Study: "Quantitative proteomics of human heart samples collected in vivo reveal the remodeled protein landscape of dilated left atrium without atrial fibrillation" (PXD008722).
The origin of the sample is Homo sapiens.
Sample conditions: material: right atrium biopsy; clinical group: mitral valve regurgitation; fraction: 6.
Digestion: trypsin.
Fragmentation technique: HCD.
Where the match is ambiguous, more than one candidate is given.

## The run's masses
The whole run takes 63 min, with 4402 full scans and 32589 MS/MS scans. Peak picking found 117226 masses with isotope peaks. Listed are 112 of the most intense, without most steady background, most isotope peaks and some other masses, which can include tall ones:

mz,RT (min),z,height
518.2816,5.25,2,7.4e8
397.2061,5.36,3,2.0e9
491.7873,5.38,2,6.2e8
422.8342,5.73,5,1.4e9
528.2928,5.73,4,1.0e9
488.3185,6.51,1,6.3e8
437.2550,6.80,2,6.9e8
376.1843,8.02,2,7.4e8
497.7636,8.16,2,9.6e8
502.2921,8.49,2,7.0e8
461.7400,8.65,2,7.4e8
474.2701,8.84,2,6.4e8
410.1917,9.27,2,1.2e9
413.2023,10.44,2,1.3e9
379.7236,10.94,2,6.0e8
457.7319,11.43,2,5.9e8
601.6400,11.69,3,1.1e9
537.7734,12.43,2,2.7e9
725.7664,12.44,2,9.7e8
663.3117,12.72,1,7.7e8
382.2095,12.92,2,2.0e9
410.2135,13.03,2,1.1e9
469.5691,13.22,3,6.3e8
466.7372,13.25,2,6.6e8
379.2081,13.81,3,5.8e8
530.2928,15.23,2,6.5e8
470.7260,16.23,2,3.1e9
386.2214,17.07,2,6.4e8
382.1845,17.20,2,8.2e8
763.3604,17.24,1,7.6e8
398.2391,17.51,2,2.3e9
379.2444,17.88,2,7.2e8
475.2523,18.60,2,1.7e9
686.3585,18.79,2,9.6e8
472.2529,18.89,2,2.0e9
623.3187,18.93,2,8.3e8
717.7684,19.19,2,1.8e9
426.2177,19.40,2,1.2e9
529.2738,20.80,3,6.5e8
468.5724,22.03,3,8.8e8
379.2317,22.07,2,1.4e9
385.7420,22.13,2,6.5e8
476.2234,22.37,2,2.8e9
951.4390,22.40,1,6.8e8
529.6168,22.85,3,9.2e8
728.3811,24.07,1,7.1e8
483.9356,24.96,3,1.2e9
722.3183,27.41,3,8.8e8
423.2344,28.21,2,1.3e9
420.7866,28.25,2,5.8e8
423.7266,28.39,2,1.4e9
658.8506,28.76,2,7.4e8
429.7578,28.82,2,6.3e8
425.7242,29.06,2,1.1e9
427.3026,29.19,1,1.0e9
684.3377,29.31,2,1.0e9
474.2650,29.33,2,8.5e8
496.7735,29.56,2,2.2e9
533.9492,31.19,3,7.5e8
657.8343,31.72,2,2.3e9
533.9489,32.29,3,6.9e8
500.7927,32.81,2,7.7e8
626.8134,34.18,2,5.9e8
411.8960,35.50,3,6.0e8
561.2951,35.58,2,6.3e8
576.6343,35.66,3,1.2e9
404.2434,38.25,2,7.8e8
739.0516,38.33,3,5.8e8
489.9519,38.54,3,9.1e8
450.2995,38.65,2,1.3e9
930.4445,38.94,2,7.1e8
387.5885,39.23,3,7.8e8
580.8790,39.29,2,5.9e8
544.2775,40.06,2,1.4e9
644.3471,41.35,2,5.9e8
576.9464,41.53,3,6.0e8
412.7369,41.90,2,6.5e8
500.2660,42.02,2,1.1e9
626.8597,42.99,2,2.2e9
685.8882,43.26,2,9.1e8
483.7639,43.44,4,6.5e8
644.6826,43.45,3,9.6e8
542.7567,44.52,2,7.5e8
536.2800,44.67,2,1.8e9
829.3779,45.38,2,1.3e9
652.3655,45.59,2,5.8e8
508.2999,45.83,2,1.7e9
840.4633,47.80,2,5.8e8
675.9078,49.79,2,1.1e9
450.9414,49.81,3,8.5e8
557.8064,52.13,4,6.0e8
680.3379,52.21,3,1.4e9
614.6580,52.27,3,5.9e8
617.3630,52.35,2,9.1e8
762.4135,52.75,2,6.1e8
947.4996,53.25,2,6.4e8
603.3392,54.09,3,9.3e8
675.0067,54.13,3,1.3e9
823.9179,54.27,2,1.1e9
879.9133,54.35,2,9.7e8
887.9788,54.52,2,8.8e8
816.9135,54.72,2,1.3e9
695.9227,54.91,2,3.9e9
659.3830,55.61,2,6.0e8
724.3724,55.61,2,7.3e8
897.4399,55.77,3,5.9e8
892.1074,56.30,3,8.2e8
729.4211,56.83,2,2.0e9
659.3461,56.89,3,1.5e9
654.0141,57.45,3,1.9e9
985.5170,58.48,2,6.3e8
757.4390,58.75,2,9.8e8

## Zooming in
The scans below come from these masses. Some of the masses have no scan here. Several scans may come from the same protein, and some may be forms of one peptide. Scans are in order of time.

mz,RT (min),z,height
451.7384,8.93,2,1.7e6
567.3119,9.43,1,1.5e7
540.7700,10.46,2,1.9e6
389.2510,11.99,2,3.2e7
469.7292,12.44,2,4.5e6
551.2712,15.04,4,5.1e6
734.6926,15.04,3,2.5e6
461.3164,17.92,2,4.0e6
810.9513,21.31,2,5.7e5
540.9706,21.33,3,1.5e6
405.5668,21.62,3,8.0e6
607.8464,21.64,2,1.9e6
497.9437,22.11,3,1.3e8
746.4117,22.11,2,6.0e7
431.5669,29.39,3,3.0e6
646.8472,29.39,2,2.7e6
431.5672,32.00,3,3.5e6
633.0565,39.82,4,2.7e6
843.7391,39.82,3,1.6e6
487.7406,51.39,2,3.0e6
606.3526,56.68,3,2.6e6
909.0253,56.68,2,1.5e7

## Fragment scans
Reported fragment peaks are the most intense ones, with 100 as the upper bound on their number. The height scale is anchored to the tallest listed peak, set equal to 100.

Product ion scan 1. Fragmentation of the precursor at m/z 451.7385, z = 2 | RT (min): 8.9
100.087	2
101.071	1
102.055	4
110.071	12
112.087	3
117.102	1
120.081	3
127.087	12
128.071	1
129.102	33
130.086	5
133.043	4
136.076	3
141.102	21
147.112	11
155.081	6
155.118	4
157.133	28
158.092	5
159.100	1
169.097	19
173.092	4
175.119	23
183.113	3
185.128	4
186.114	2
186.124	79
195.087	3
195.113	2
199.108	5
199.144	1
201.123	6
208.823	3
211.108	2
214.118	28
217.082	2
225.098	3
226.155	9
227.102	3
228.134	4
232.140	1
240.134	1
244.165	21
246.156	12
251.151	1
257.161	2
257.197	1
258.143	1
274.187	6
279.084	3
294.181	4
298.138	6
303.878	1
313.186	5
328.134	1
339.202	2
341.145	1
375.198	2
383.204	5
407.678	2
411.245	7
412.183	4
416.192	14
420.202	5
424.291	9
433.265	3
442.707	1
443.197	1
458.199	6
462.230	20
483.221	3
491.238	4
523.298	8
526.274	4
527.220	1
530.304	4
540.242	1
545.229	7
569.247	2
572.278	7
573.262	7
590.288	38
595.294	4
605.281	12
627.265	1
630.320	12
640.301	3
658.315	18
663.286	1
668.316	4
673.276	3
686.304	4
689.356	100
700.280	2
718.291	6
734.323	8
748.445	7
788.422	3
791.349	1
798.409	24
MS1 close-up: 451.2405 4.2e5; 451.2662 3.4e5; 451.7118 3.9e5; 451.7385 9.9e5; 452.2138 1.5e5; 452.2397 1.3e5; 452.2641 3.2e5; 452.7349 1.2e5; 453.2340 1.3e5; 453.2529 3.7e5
Suggested sequence: NVVQSEAR, probability 99%
Protein: eEF1A lysine and N-terminal methyltransferase (METTL13, Q8N6R0)
Peaks accounted for: 101.071 -> Q immonium, 102.055 -> E immonium, 112.087 -> R-NH3 immonium, 158.092 -> y1-NH3, 175.119 -> y1, 186.124 -> a2, 199.144 -> internal VV, 214.118 -> b2, 217.082 -> internal SE, 228.134 -> internal VQ, 246.156 -> y2, 313.186 -> b3, 375.198 -> y3, 462.230 -> y4, 572.278 -> y5-H2O, 573.262 -> y5-NH3, 590.288 -> y5, 689.356 -> y6, 788.422 -> y7

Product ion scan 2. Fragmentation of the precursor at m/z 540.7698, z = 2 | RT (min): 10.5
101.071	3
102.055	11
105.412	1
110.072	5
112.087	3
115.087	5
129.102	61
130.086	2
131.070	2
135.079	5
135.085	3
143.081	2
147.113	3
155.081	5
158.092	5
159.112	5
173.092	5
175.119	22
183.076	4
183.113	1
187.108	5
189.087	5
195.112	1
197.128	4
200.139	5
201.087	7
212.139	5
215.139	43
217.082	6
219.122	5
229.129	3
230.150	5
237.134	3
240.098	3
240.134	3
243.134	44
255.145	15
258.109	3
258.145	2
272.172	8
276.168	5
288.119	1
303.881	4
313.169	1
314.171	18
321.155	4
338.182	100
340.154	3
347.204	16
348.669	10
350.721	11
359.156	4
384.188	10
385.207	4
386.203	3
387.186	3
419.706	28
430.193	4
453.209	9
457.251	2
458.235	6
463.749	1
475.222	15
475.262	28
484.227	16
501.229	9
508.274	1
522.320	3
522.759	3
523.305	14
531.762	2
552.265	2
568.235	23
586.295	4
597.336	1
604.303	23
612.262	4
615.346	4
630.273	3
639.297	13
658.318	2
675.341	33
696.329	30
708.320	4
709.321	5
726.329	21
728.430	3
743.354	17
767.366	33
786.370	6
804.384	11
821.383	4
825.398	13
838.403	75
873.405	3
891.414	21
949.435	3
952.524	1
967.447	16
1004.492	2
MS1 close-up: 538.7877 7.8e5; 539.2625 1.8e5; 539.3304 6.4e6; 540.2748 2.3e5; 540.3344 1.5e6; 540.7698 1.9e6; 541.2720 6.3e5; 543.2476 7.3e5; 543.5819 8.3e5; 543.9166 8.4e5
Suggested sequence: LEAAKDDYR, probability 99%
Protein: Protein Hook homolog 3 (HOOK3, Q86VS8) (or a close relative)
Peaks accounted for: 102.055 -> E immonium, 112.087 -> R-NH3 immonium, 115.087 -> internal AA-CO, 143.081 -> internal AA, 158.092 -> y1-NH3, 173.092 -> internal EA-CO, 175.119 -> y1, 183.076 -> internal EA-H2O, 200.139 -> internal AK, 201.087 -> internal EA, 215.139 -> a2, 243.134 -> b2, 314.171 -> b3, 321.155 -> y2-NH3, 338.182 -> y2, 340.154 -> y5-NH3++, 348.669 -> y5++, 359.156 -> internal KDD, 384.188 -> y6++, 385.207 -> b4, 386.203 -> internal AAKD, 419.706 -> y7++, 430.193 -> internal AKDD, 453.209 -> y3, 475.222 -> y8-H2O++, 484.227 -> y8++, 531.762 -> p-H2O++, 568.235 -> y4, 696.329 -> y5, 726.329 -> b7-NH3, 743.354 -> b7, 767.366 -> y6, 821.383 -> y7-NH3, 838.403 -> y7, 949.435 -> y8-H2O, 967.447 -> y8

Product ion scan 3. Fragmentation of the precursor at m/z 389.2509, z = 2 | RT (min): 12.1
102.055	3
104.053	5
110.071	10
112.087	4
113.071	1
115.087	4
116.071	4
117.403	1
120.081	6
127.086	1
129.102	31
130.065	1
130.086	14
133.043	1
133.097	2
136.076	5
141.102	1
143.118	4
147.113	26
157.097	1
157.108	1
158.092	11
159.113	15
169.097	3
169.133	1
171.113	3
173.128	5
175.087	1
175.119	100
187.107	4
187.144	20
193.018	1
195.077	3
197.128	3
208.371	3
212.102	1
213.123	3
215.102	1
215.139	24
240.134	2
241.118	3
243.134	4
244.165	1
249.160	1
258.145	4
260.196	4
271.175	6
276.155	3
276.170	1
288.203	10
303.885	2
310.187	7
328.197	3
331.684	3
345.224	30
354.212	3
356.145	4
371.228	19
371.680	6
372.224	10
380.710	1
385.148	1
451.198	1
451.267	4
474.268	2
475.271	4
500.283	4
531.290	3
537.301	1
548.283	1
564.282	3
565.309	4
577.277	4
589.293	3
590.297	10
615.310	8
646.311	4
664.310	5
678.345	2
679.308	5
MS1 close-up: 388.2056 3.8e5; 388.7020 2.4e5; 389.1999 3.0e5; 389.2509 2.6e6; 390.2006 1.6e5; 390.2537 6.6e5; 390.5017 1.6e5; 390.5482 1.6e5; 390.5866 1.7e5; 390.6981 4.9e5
Suggested sequence: unassigned

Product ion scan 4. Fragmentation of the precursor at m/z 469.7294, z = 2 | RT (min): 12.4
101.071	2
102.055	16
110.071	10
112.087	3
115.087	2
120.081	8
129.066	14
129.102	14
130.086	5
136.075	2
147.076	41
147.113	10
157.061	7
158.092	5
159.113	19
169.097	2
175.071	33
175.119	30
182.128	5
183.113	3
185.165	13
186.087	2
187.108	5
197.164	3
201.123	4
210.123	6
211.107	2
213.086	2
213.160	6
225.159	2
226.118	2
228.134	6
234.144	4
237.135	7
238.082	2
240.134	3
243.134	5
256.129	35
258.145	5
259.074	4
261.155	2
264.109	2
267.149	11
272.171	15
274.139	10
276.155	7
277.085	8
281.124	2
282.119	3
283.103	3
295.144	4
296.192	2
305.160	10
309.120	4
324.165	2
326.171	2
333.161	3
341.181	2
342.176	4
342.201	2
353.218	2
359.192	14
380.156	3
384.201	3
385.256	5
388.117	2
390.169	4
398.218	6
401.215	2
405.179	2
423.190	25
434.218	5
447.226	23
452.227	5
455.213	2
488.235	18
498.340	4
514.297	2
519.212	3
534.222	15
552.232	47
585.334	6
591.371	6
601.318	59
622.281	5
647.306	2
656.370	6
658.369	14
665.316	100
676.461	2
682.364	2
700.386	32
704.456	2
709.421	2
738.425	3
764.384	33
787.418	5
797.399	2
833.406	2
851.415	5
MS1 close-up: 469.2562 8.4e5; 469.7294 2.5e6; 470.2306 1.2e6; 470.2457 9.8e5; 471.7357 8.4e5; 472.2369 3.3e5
Suggested sequence: SSVLEM(ox)EK, probability 99%
Protein: Protein phosphatase 1 regulatory subunit 12B (PPP1R12B, O60237)
Peaks accounted for: 102.055 -> E immonium, 129.102 -> y1-H2O, 130.086 -> y1-NH3, 147.076 -> a2, 147.113 -> y1, 157.061 -> b2-H2O, 159.113 -> internal SV-CO, 169.097 -> internal SV-H2O, 175.071 -> b2, 185.165 -> internal VL-CO, 187.108 -> internal SV, 213.160 -> internal VL, 243.134 -> internal LE, 256.129 -> b3-H2O, 258.145 -> y2-H2O, 259.074 -> internal EM(ox)-H2O, 274.139 -> b3, 276.155 -> y2, 277.085 -> internal EM(ox), 333.161 -> y5++, 342.201 -> internal VLE, 359.192 -> y3-CH4SO, 390.169 -> internal LEM(ox), 405.179 -> y3-H2O, 423.190 -> y3, 488.235 -> y4-CH4SO, 519.212 -> internal LEM(ox)E, 534.222 -> y4-H2O, 552.232 -> y4, 601.318 -> y5-CH4SO, 647.306 -> y5-H2O, 665.316 -> y5, 700.386 -> y6-CH4SO, 764.384 -> y6, 787.418 -> y7-CH4SO, 833.406 -> y7-H2O, 851.415 -> y7

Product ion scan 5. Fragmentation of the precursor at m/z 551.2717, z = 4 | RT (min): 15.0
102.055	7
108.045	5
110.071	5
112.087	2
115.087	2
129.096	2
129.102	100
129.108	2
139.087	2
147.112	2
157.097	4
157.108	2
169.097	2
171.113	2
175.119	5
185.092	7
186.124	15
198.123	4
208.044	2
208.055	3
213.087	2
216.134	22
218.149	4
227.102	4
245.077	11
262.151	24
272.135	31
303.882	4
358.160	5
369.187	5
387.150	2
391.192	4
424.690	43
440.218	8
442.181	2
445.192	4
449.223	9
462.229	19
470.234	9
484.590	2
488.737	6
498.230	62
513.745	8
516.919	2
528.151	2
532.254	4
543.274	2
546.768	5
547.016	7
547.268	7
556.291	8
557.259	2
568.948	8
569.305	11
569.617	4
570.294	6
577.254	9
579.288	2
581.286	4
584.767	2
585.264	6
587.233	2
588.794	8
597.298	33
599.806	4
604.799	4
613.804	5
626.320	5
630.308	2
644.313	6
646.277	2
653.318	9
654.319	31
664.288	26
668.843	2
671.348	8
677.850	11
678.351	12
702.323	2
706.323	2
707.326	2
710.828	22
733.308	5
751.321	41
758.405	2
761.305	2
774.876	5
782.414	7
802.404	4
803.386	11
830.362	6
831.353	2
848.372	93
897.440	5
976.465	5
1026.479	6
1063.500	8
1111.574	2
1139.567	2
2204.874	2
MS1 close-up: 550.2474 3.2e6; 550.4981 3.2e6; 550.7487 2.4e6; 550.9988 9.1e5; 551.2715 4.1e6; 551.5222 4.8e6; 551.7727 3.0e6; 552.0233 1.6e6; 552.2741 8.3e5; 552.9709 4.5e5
Suggested sequence: RDPEVGKDELSKPSSDAESR, probability 99%
Protein: Transforming acidic coiled-coil-containing protein 2 (TACC2, O95359)
Peaks accounted for: 102.055 -> E immonium, 112.087 -> R-NH3 immonium, 129.102 -> internal VG-CO, 157.097 -> internal VG, 157.108 -> y1-H2O, 175.119 -> y1, 185.092 -> internal PS, 186.124 -> internal GK, 198.123 -> internal SK-H2O, 213.087 -> internal DP, 216.134 -> internal SK, 227.102 -> internal PE, 245.077 -> internal DE, 262.151 -> y2, 272.135 -> b2, 358.160 -> internal DEL, 369.187 -> b3, 387.150 -> internal PSSD, 391.192 -> y3, 424.690 -> y8++, 440.218 -> b8-H2O++, 445.192 -> internal DELS, 449.223 -> b8++, 462.229 -> y4, 470.234 -> a4, 484.590 -> b13+++, 488.737 -> y9++, 498.230 -> b4, 513.745 -> b9++, 516.919 -> y14+++, 532.254 -> y10++, 546.768 -> p-H2O++++, 547.016 -> p-NH3++++, 547.268 -> p-NH3++++ iso1, 568.948 -> y16+++, 569.305 -> a5, 577.254 -> y5, 579.288 -> b5-H2O, 587.233 -> internal PSSDAE, 588.794 -> y11++, 597.298 -> b5, 604.799 -> b11-H2O++, 613.804 -> b11++, 626.320 -> a6, 644.313 -> y18+++, 646.277 -> y6-H2O, 653.318 -> y12++, 654.319 -> b6, 664.288 -> y6, 668.843 -> b12-H2O++, 677.850 -> b12++, 678.351 -> b12++ iso1, 702.323 -> y13-NH3++, 710.828 -> y13++, 733.308 -> y7-H2O, 751.321 -> y7, 774.876 -> y14++, 782.414 -> b7, 803.386 -> y15++, 830.362 -> y8-H2O, 831.353 -> y8-NH3, 848.372 -> y8, 897.440 -> b8, 976.465 -> y9, 1026.479 -> b9, 1063.500 -> y10, 1111.574 -> a10, 1139.567 -> b10

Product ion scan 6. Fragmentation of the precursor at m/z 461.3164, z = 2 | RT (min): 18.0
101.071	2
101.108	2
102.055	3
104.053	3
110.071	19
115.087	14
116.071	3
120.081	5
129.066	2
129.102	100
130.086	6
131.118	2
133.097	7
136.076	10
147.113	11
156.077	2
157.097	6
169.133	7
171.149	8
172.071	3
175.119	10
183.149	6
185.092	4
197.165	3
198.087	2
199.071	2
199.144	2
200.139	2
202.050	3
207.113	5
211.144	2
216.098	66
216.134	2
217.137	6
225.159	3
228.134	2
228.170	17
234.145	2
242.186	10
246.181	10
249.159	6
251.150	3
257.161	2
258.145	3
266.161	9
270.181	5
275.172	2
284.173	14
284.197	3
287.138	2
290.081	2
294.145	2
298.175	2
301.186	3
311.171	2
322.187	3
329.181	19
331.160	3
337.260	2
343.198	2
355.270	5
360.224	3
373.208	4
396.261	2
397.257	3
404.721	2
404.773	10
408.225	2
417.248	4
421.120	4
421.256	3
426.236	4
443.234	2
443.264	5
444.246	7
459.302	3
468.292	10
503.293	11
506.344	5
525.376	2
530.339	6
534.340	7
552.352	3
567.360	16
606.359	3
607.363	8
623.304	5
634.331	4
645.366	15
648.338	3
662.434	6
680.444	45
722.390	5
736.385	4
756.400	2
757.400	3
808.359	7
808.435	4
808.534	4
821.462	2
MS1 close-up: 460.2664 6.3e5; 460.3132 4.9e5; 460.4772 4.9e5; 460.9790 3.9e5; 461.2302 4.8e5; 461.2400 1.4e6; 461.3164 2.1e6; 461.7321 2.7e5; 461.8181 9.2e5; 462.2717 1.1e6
Suggested sequence: LKLVALHK, probability 99%
Protein: Golgi resident protein GCP60 (ACBD3, Q9H3P7)
Peaks accounted for: 101.108 -> K immonium, 110.071 -> H immonium, 129.102 -> y1-H2O, 130.086 -> y1-NH3, 147.113 -> y1, 225.159 -> b2-NH3, 242.186 -> b2, 266.161 -> y2-H2O, 284.173 -> y2, 284.197 -> internal LVA, 322.187 -> internal ALH, 337.260 -> b3-H2O, 355.270 -> b3, 396.261 -> y7-NH3++, 397.257 -> y3, 404.773 -> y7++, 421.256 -> internal VALH, 468.292 -> y4, 525.376 -> b5, 567.360 -> y5, 680.444 -> y6, 808.534 -> y7

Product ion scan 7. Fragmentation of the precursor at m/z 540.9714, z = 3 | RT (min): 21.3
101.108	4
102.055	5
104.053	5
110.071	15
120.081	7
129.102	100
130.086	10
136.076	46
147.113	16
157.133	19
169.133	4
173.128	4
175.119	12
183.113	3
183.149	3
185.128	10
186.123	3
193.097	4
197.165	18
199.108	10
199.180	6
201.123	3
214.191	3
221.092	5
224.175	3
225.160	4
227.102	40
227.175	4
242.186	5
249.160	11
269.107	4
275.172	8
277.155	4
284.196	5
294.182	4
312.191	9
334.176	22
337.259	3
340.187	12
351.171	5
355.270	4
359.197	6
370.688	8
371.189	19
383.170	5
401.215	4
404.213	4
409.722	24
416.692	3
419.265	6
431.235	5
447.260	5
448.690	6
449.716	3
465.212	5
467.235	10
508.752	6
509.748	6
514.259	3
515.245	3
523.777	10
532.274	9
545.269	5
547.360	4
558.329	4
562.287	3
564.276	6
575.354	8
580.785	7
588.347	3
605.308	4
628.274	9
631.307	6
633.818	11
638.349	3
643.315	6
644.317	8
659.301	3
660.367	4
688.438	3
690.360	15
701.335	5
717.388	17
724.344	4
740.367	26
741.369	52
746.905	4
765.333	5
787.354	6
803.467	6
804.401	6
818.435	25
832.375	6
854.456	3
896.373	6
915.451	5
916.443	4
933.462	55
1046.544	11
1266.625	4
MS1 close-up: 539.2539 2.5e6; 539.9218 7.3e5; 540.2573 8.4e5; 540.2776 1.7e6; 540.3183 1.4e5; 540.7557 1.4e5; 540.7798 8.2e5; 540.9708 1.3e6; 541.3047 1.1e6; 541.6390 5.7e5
Suggested sequence: KILGYIN(deam)TGKQEGAK, probability 99%
Protein: Aldehyde dehydrogenase, mitochondrial (ALDH2, P05091)
Peaks accounted for: 101.108 -> a1, 102.055 -> E immonium, 129.102 -> y1-H2O, 130.086 -> y1-NH3, 136.076 -> Y immonium, 147.113 -> y1, 169.133 -> b3-H2O++, 201.123 -> y2-NH3, 214.191 -> a2, 224.175 -> b2-H2O, 225.160 -> b2-NH3, 242.186 -> b2, 275.172 -> y3, 284.196 -> internal ILG, 334.176 -> internal LGY, 337.259 -> b3-H2O, 355.270 -> b3, 359.197 -> y7++, 404.213 -> y4, 409.722 -> y8++, 447.260 -> internal ILGY, 467.235 -> y9++, 514.259 -> y5-H2O, 515.245 -> y5-NH3, 523.777 -> y10++, 532.274 -> y5, 547.360 -> a5, 558.329 -> b5-NH3, 575.354 -> b5, 605.308 -> y11++, 633.818 -> y12++, 660.367 -> y6, 688.438 -> b6, 690.360 -> y13++, 717.388 -> y7, 746.905 -> y14++, 803.467 -> b7, 818.435 -> y8, 915.451 -> y9-H2O, 916.443 -> y9-NH3, 933.462 -> y9, 1046.544 -> y10, 1266.625 -> y12

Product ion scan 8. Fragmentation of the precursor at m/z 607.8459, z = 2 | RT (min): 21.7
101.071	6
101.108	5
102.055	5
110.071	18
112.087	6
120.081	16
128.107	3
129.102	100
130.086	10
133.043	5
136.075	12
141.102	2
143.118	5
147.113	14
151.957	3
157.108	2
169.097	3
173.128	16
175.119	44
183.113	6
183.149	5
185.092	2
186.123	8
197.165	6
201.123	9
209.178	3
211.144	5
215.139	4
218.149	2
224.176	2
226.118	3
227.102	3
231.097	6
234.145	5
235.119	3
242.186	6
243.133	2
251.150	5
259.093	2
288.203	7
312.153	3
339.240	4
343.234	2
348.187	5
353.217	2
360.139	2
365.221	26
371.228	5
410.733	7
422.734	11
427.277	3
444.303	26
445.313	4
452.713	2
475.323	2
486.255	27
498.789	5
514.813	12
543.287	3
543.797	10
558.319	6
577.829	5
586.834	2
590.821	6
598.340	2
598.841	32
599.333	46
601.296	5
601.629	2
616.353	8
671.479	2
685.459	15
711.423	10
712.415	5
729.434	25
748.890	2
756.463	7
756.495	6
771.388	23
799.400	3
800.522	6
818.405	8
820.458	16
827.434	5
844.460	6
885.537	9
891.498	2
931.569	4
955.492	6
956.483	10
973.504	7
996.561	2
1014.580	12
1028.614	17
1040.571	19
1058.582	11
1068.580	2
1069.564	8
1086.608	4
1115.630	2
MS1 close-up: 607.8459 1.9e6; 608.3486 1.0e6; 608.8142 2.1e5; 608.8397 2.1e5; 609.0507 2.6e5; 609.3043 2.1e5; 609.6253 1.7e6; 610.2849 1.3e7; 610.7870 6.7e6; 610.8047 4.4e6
Suggested sequence: KLEDLGDLRR, probability 99%
Protein: Protein Hook homolog 3 (HOOK3, Q86VS8)
Peaks accounted for: 101.108 -> a1, 102.055 -> E immonium, 112.087 -> R-NH3 immonium, 157.108 -> y1-H2O, 175.119 -> y1, 215.139 -> internal LE-CO, 224.176 -> b2-H2O, 242.186 -> b2, 243.133 -> internal LE, 343.234 -> a3, 353.217 -> b3-H2O, 365.221 -> y6++, 371.228 -> b3, 422.734 -> y7++, 427.277 -> y3-NH3, 444.303 -> y3, 486.255 -> b4, 543.797 -> y9++, 598.340 -> y5-H2O, 598.841 -> p-H2O++, 599.333 -> b5, 616.353 -> y5, 711.423 -> y6-H2O, 712.415 -> y6-NH3, 729.434 -> y6, 771.388 -> b7, 827.434 -> y7-NH3, 844.460 -> y7, 955.492 -> y8-H2O, 956.483 -> y8-NH3, 973.504 -> y8, 1040.571 -> b9, 1068.580 -> y9-H2O, 1069.564 -> y9-NH3

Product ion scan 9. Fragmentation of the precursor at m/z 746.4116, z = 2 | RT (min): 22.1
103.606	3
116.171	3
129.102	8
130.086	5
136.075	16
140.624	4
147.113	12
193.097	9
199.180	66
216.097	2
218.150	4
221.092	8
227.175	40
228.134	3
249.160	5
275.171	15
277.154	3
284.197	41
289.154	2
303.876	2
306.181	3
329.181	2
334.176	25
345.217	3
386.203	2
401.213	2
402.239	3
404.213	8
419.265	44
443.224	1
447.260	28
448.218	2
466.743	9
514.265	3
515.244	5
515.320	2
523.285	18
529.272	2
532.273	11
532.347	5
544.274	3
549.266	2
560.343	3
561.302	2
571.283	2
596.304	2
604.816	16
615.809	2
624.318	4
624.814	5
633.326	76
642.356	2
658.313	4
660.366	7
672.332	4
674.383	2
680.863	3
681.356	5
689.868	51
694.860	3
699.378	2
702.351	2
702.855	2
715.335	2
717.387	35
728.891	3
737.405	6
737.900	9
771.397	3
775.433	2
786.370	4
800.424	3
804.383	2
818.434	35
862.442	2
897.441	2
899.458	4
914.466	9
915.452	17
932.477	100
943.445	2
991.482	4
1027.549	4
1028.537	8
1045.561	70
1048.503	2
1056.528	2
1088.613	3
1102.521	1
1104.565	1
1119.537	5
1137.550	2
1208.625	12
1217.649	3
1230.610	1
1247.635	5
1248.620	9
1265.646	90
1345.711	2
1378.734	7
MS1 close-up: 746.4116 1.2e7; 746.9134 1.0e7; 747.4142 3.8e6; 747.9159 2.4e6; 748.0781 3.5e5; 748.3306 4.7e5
Compared with scan 7, this peptide measures about 129.08 Da lighter. Recurring here: scan 7's y1, y3, y4, y5, y6, y7 and y8. Moved by the same mass: scan 7's b7 to 674.383 (b6 here).
Suggested sequence: ILGYINTGKQEGAK, probability 99%
Protein: Aldehyde dehydrogenase, mitochondrial (ALDH2, P05091)
Peaks accounted for: 129.102 -> y1-H2O, 130.086 -> y1-NH3, 136.075 -> Y immonium, 147.113 -> y1, 193.097 -> internal GY-CO, 199.180 -> a2, 216.097 -> internal NT, 218.150 -> y2, 221.092 -> internal GY, 227.175 -> b2, 228.134 -> internal IN, 249.160 -> internal YI-CO, 275.171 -> y3, 277.154 -> internal YI, 284.197 -> b3, 329.181 -> internal INT, 334.176 -> internal LGY, 386.203 -> y4-H2O, 401.213 -> internal NTGK, 404.213 -> y4, 419.265 -> a4, 443.224 -> internal GKQE, 447.260 -> b4, 448.218 -> internal GYIN, 466.743 -> y9++, 514.265 -> y5-H2O, 515.244 -> y5-NH3, 523.285 -> y10++, 532.273 -> y5, 532.347 -> a5, 560.343 -> b5, 596.304 -> y11-NH3++, 604.816 -> y11++, 624.318 -> y12-H2O++, 624.814 -> y12-NH3++, 633.326 -> y12++, 642.356 -> y6-H2O, 660.366 -> y6, 674.383 -> b6, 680.863 -> y13-H2O++, 681.356 -> y13-NH3++, 689.868 -> y13++, 699.378 -> y7-H2O, 717.387 -> y7, 737.405 -> p-H2O++, 737.900 -> p-NH3++, 775.433 -> b7, 800.424 -> y8-H2O, 818.434 -> y8, 914.466 -> y9-H2O, 915.452 -> y9-NH3, 932.477 -> y9, 1027.549 -> y10-H2O, 1028.537 -> y10-NH3, 1045.561 -> y10, 1088.613 -> b10, 1208.625 -> y11, 1217.649 -> b11, 1247.635 -> y12-H2O, 1248.620 -> y12-NH3, 1265.646 -> y12, 1345.711 -> b13, 1378.734 -> y13

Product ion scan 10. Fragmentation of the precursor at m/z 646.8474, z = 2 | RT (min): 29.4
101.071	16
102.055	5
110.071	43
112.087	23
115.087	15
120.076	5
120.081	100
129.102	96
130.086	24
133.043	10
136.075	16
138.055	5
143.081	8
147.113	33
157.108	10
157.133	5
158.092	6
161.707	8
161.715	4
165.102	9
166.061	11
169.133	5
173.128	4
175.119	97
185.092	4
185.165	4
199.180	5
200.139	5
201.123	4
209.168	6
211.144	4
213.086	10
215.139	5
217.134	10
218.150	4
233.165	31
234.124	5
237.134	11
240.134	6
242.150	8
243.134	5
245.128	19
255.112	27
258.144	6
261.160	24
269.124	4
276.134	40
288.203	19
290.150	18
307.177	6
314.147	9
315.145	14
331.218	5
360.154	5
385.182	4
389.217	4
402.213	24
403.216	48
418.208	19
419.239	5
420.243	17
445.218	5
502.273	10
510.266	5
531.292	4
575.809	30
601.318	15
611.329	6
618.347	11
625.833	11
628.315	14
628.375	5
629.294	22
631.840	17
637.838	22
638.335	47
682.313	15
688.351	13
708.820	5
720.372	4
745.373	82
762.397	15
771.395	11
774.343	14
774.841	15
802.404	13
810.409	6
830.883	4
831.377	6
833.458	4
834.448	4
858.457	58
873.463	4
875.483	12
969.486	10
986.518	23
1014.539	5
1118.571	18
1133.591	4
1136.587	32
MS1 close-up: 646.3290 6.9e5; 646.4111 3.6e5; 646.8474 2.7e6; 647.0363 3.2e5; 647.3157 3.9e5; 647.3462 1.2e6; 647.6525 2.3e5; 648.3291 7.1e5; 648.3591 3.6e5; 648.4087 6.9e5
Suggested sequence: AAFQLGSPW(kyn)RR, probability 85%
Protein: Aldehyde dehydrogenase, mitochondrial (ALDH2, P05091)
Peaks accounted for: 101.071 -> Q immonium, 112.087 -> R-NH3 immonium, 115.087 -> a2, 120.081 -> F immonium, 143.081 -> b2, 157.108 -> y1-H2O, 158.092 -> y1-NH3, 175.119 -> y1, 240.134 -> internal LGS-H2O, 258.144 -> internal LGS, 290.150 -> b3, 331.218 -> y2, 389.217 -> internal FQL, 418.208 -> b4, 502.273 -> y8++, 531.292 -> b5, 575.809 -> y9++, 601.318 -> y4-NH3, 611.329 -> y10++, 618.347 -> y4, 637.838 -> p-H2O++, 638.335 -> p-NH3++, 688.351 -> y5-NH3, 745.373 -> y6-NH3, 762.397 -> y6, 858.457 -> y7-NH3, 875.483 -> y7, 986.518 -> y8-NH3, 1118.571 -> b10, 1133.591 -> y9-NH3

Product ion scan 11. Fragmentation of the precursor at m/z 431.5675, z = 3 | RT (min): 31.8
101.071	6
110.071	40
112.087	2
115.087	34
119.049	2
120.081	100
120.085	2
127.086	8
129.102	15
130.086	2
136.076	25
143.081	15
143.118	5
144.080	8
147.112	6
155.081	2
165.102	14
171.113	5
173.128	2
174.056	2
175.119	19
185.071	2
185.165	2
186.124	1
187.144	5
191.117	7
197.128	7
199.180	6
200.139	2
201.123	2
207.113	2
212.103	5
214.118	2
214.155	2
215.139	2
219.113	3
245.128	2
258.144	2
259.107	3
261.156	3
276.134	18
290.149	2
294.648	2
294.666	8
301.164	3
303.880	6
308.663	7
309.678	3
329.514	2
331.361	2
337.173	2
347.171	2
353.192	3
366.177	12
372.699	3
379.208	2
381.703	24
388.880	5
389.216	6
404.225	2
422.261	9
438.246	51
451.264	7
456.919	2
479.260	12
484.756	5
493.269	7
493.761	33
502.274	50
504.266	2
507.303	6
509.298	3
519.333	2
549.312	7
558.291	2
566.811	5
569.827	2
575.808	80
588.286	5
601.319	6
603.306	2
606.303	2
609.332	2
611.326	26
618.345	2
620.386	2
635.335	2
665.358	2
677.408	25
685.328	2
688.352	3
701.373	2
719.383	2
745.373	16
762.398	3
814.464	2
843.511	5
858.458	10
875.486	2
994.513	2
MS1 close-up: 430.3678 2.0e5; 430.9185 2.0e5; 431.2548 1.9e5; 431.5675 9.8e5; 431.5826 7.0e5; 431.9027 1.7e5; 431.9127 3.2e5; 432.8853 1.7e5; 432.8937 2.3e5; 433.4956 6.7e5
The same neutral mass as scan 10, at another charge, but 2 min later. The peaks in common include scan 10's b3, y1, y4, y6, y7, y8++, y9++ and y10++.
Suggested sequence: AAFQLGSPW(kyn)RR, probability 90%
Protein: Aldehyde dehydrogenase, mitochondrial (ALDH2, P05091)
Peaks accounted for: 101.071 -> Q immonium, 112.087 -> R-NH3 immonium, 115.087 -> a2, 120.081 -> F immonium, 143.081 -> b2, 143.118 -> internal LG-CO, 171.113 -> internal LG, 175.119 -> y1, 191.117 -> internal AF-CO, 219.113 -> internal AF, 258.144 -> internal LGS, 276.134 -> internal FQ, 290.149 -> b3, 301.164 -> y4-NH3++, 309.678 -> y4++, 347.171 -> internal AFQ, 353.192 -> y5++, 372.699 -> y6-H2O++, 381.703 -> y6++, 389.216 -> internal FQL, 438.246 -> y7++, 493.269 -> y8-H2O++, 493.761 -> y8-NH3++, 502.274 -> y8++, 504.266 -> y3-NH3, 575.808 -> y9++, 601.319 -> y4-NH3, 611.326 -> y10++, 618.345 -> y4, 688.352 -> y5-NH3, 745.373 -> y6-NH3, 762.398 -> y6, 858.458 -> y7-NH3, 875.486 -> y7

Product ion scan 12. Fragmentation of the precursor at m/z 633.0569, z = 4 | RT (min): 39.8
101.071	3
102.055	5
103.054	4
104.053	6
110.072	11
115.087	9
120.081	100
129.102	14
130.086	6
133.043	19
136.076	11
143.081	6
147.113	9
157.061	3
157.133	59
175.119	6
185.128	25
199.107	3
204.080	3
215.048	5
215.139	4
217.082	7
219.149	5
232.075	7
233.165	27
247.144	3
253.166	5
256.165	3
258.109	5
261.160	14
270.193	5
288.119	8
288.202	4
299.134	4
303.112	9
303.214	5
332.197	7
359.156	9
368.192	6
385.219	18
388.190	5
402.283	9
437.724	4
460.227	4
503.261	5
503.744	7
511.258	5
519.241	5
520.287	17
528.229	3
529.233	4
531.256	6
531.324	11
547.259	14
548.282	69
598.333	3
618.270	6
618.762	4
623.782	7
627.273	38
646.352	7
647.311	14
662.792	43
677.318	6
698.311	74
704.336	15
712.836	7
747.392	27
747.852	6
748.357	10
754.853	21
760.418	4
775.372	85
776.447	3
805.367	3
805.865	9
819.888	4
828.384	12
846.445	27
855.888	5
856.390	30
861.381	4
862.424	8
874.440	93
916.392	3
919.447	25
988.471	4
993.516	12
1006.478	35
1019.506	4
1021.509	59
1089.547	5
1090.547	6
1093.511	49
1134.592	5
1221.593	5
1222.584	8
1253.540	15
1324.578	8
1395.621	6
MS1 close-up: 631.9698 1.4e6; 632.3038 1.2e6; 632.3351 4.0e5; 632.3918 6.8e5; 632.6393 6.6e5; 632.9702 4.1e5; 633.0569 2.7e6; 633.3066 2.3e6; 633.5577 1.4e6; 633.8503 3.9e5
Suggested sequence: VRFEDGAVFLAAC(cam)SSGDTDEVRK, probability 98%
Protein: Protein phosphatase 1 regulatory subunit 12B (PPP1R12B, O60237)
Peaks accounted for: 102.055 -> E immonium, 115.087 -> internal AA-CO, 120.081 -> b2-NH3++, 129.102 -> y1-H2O, 130.086 -> y1-NH3, 133.043 -> C(cam) immonium, 143.081 -> internal AA, 147.113 -> y1, 157.133 -> internal LA-CO, 185.128 -> internal LA, 204.080 -> internal AC(cam)-CO, 217.082 -> internal DT, 219.149 -> internal VF-CO, 232.075 -> internal AC(cam), 233.165 -> internal FL-CO, 247.144 -> internal VF, 256.165 -> internal LAA, 261.160 -> internal FL, 303.112 -> internal AAC(cam), 303.214 -> y2, 332.197 -> internal FLA, 385.219 -> internal EVR, 388.190 -> b7++, 402.283 -> y3, 437.724 -> b8++, 460.227 -> y8++, 503.744 -> y9++, 511.258 -> b9++, 531.324 -> y4, 547.259 -> y10++, 618.270 -> y11-H2O++, 618.762 -> y11-NH3++, 627.273 -> y11++, 646.352 -> y5, 647.311 -> b5, 662.792 -> y12++, 698.311 -> y13++, 704.336 -> b6, 747.392 -> y6, 754.853 -> y14++, 775.372 -> b7, 828.384 -> y15++, 846.445 -> a8, 862.424 -> y7, 874.440 -> b8, 919.447 -> y8, 988.471 -> y9-H2O, 993.516 -> a9, 1006.478 -> y9, 1021.509 -> b9, 1093.511 -> y10, 1134.592 -> b10, 1253.540 -> y11, 1324.578 -> y12, 1395.621 -> y13

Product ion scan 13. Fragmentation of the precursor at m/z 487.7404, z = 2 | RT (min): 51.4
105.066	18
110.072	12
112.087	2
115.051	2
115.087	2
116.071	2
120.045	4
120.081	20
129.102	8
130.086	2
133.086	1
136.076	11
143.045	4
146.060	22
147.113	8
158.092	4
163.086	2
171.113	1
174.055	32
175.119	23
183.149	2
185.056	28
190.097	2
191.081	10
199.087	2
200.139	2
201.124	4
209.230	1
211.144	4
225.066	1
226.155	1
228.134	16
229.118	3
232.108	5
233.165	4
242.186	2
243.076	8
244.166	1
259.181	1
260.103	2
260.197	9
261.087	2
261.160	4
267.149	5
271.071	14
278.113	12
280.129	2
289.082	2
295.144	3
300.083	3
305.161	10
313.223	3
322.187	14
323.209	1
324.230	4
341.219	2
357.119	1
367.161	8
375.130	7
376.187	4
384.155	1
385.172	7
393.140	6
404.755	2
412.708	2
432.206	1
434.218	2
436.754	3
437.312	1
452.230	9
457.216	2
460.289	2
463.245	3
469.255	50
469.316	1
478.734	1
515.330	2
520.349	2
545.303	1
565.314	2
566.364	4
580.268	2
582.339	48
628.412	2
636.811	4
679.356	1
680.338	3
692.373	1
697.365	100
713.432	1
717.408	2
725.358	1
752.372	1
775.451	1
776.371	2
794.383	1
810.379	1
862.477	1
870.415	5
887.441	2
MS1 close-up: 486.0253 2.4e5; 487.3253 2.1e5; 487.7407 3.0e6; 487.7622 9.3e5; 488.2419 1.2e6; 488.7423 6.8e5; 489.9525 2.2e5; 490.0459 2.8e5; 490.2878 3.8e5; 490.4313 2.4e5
Suggested sequence: unassigned

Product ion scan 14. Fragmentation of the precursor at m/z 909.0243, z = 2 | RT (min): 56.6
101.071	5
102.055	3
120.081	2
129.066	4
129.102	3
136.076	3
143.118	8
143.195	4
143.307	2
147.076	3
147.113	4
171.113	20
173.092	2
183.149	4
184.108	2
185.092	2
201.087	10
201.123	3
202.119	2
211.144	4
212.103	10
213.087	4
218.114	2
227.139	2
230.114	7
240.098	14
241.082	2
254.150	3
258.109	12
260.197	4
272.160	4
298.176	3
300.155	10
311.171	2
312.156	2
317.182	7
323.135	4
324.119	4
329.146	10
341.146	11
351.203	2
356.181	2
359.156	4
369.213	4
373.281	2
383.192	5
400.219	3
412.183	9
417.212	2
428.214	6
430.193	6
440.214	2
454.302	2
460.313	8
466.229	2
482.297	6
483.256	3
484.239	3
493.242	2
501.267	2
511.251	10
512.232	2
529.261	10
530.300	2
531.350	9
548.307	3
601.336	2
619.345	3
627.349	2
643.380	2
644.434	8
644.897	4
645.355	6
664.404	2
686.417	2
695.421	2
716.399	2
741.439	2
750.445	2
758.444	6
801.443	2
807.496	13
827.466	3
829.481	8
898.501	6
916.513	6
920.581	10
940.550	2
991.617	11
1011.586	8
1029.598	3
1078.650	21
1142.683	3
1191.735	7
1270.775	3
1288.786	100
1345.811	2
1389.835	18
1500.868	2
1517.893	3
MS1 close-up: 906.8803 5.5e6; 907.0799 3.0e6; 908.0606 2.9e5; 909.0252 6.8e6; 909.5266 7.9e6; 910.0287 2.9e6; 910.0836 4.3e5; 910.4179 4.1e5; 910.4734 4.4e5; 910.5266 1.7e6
Suggested sequence: VAEQTPLSALYLASLIK, probability 99%
Protein: Aldehyde dehydrogenase X, mitochondrial (ALDH1B1, P30837)
Peaks accounted for: 101.071 -> Q immonium, 102.055 -> E immonium, 129.102 -> y1-H2O, 136.076 -> Y immonium, 143.118 -> a2, 147.113 -> y1, 171.113 -> b2, 173.092 -> internal AE-CO, 183.149 -> internal PL-CO, 201.087 -> internal AE, 201.123 -> internal LS, 202.119 -> internal QT-CO, 211.144 -> internal PL, 212.103 -> internal QT-H2O, 230.114 -> internal QT, 240.098 -> internal EQ-H2O, 258.109 -> internal EQ, 260.197 -> y2, 272.160 -> a3, 298.176 -> internal PLS, 300.155 -> b3, 329.146 -> internal AEQ, 341.146 -> internal EQT-H2O, 359.156 -> internal EQT, 369.213 -> internal PLSA, 373.281 -> y3, 400.219 -> a4, 428.214 -> b4, 430.193 -> internal AEQT, 460.313 -> y4, 482.297 -> internal PLSAL, 501.267 -> a5, 511.251 -> b5-H2O, 512.232 -> b5-NH3, 529.261 -> b5, 531.350 -> y5, 644.434 -> y6, 644.897 -> y12++, 686.417 -> y13-H2O++, 695.421 -> y13++, 750.445 -> y14-H2O++, 807.496 -> y7, 920.581 -> y8, 991.617 -> y9, 1078.650 -> y10, 1191.735 -> y11, 1270.775 -> y12-H2O, 1288.786 -> y12, 1389.835 -> y13, 1500.868 -> y14-NH3, 1517.893 -> y14

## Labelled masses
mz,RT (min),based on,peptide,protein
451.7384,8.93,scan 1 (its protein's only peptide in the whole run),NVVQSEAR,METTL13 (rests on one peptide)
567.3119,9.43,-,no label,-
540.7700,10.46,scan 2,LEAAKDDYR,HOOK3 (or a close relative)
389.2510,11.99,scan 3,no label,-
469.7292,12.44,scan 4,SSVLEM(ox)EK,PPP1R12B
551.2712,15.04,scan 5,RDPEVGKDELSKPSSDAESR,TACC2
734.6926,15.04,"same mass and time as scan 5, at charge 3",RDPEVGKDELSKPSSDAESR,TACC2
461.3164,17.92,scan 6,LKLVALHK,ACBD3
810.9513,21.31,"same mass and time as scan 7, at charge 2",KILGYIN(deam)TGKQEGAK,ALDH2
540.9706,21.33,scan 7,KILGYIN(deam)TGKQEGAK,ALDH2
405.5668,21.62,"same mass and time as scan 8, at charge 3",KLEDLGDLRR,HOOK3
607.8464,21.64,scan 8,KLEDLGDLRR,HOOK3
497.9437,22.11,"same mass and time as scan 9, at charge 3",ILGYINTGKQEGAK,ALDH2
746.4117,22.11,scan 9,ILGYINTGKQEGAK,ALDH2
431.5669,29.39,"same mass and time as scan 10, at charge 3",AAFQLGSPW(kyn)RR,ALDH2
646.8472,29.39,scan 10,AAFQLGSPW(kyn)RR,ALDH2
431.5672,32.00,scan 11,AAFQLGSPW(kyn)RR,ALDH2
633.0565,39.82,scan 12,VRFEDGAVFLAAC(cam)SSGDTDEVRK,PPP1R12B
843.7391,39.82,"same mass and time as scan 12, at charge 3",VRFEDGAVFLAAC(cam)SSGDTDEVRK,PPP1R12B
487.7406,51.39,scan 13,no label,-
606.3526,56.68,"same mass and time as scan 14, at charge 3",VAEQTPLSALYLASLIK,ALDH1B1
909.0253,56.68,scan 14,VAEQTPLSALYLASLIK,ALDH1B1

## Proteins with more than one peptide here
- Scans 2 and 8: 2 peptides of Protein Hook homolog 3 (HOOK3, Q86VS8). These scans cover residues 261-269 and 326-335 of its 718 residues. 1 of the peptides could also come from a close relative.
- Scans 4 and 12: 2 peptides of Protein phosphatase 1 regulatory subunit 12B (PPP1R12B, O60237). These scans cover residues 54-76 and 929-936 of its 982 residues.
- Scans 7, 9, 10 and 11: 3 peptides of Aldehyde dehydrogenase, mitochondrial (ALDH2, P05091). These scans cover residues 85-95 and 369-383 of its 517 residues.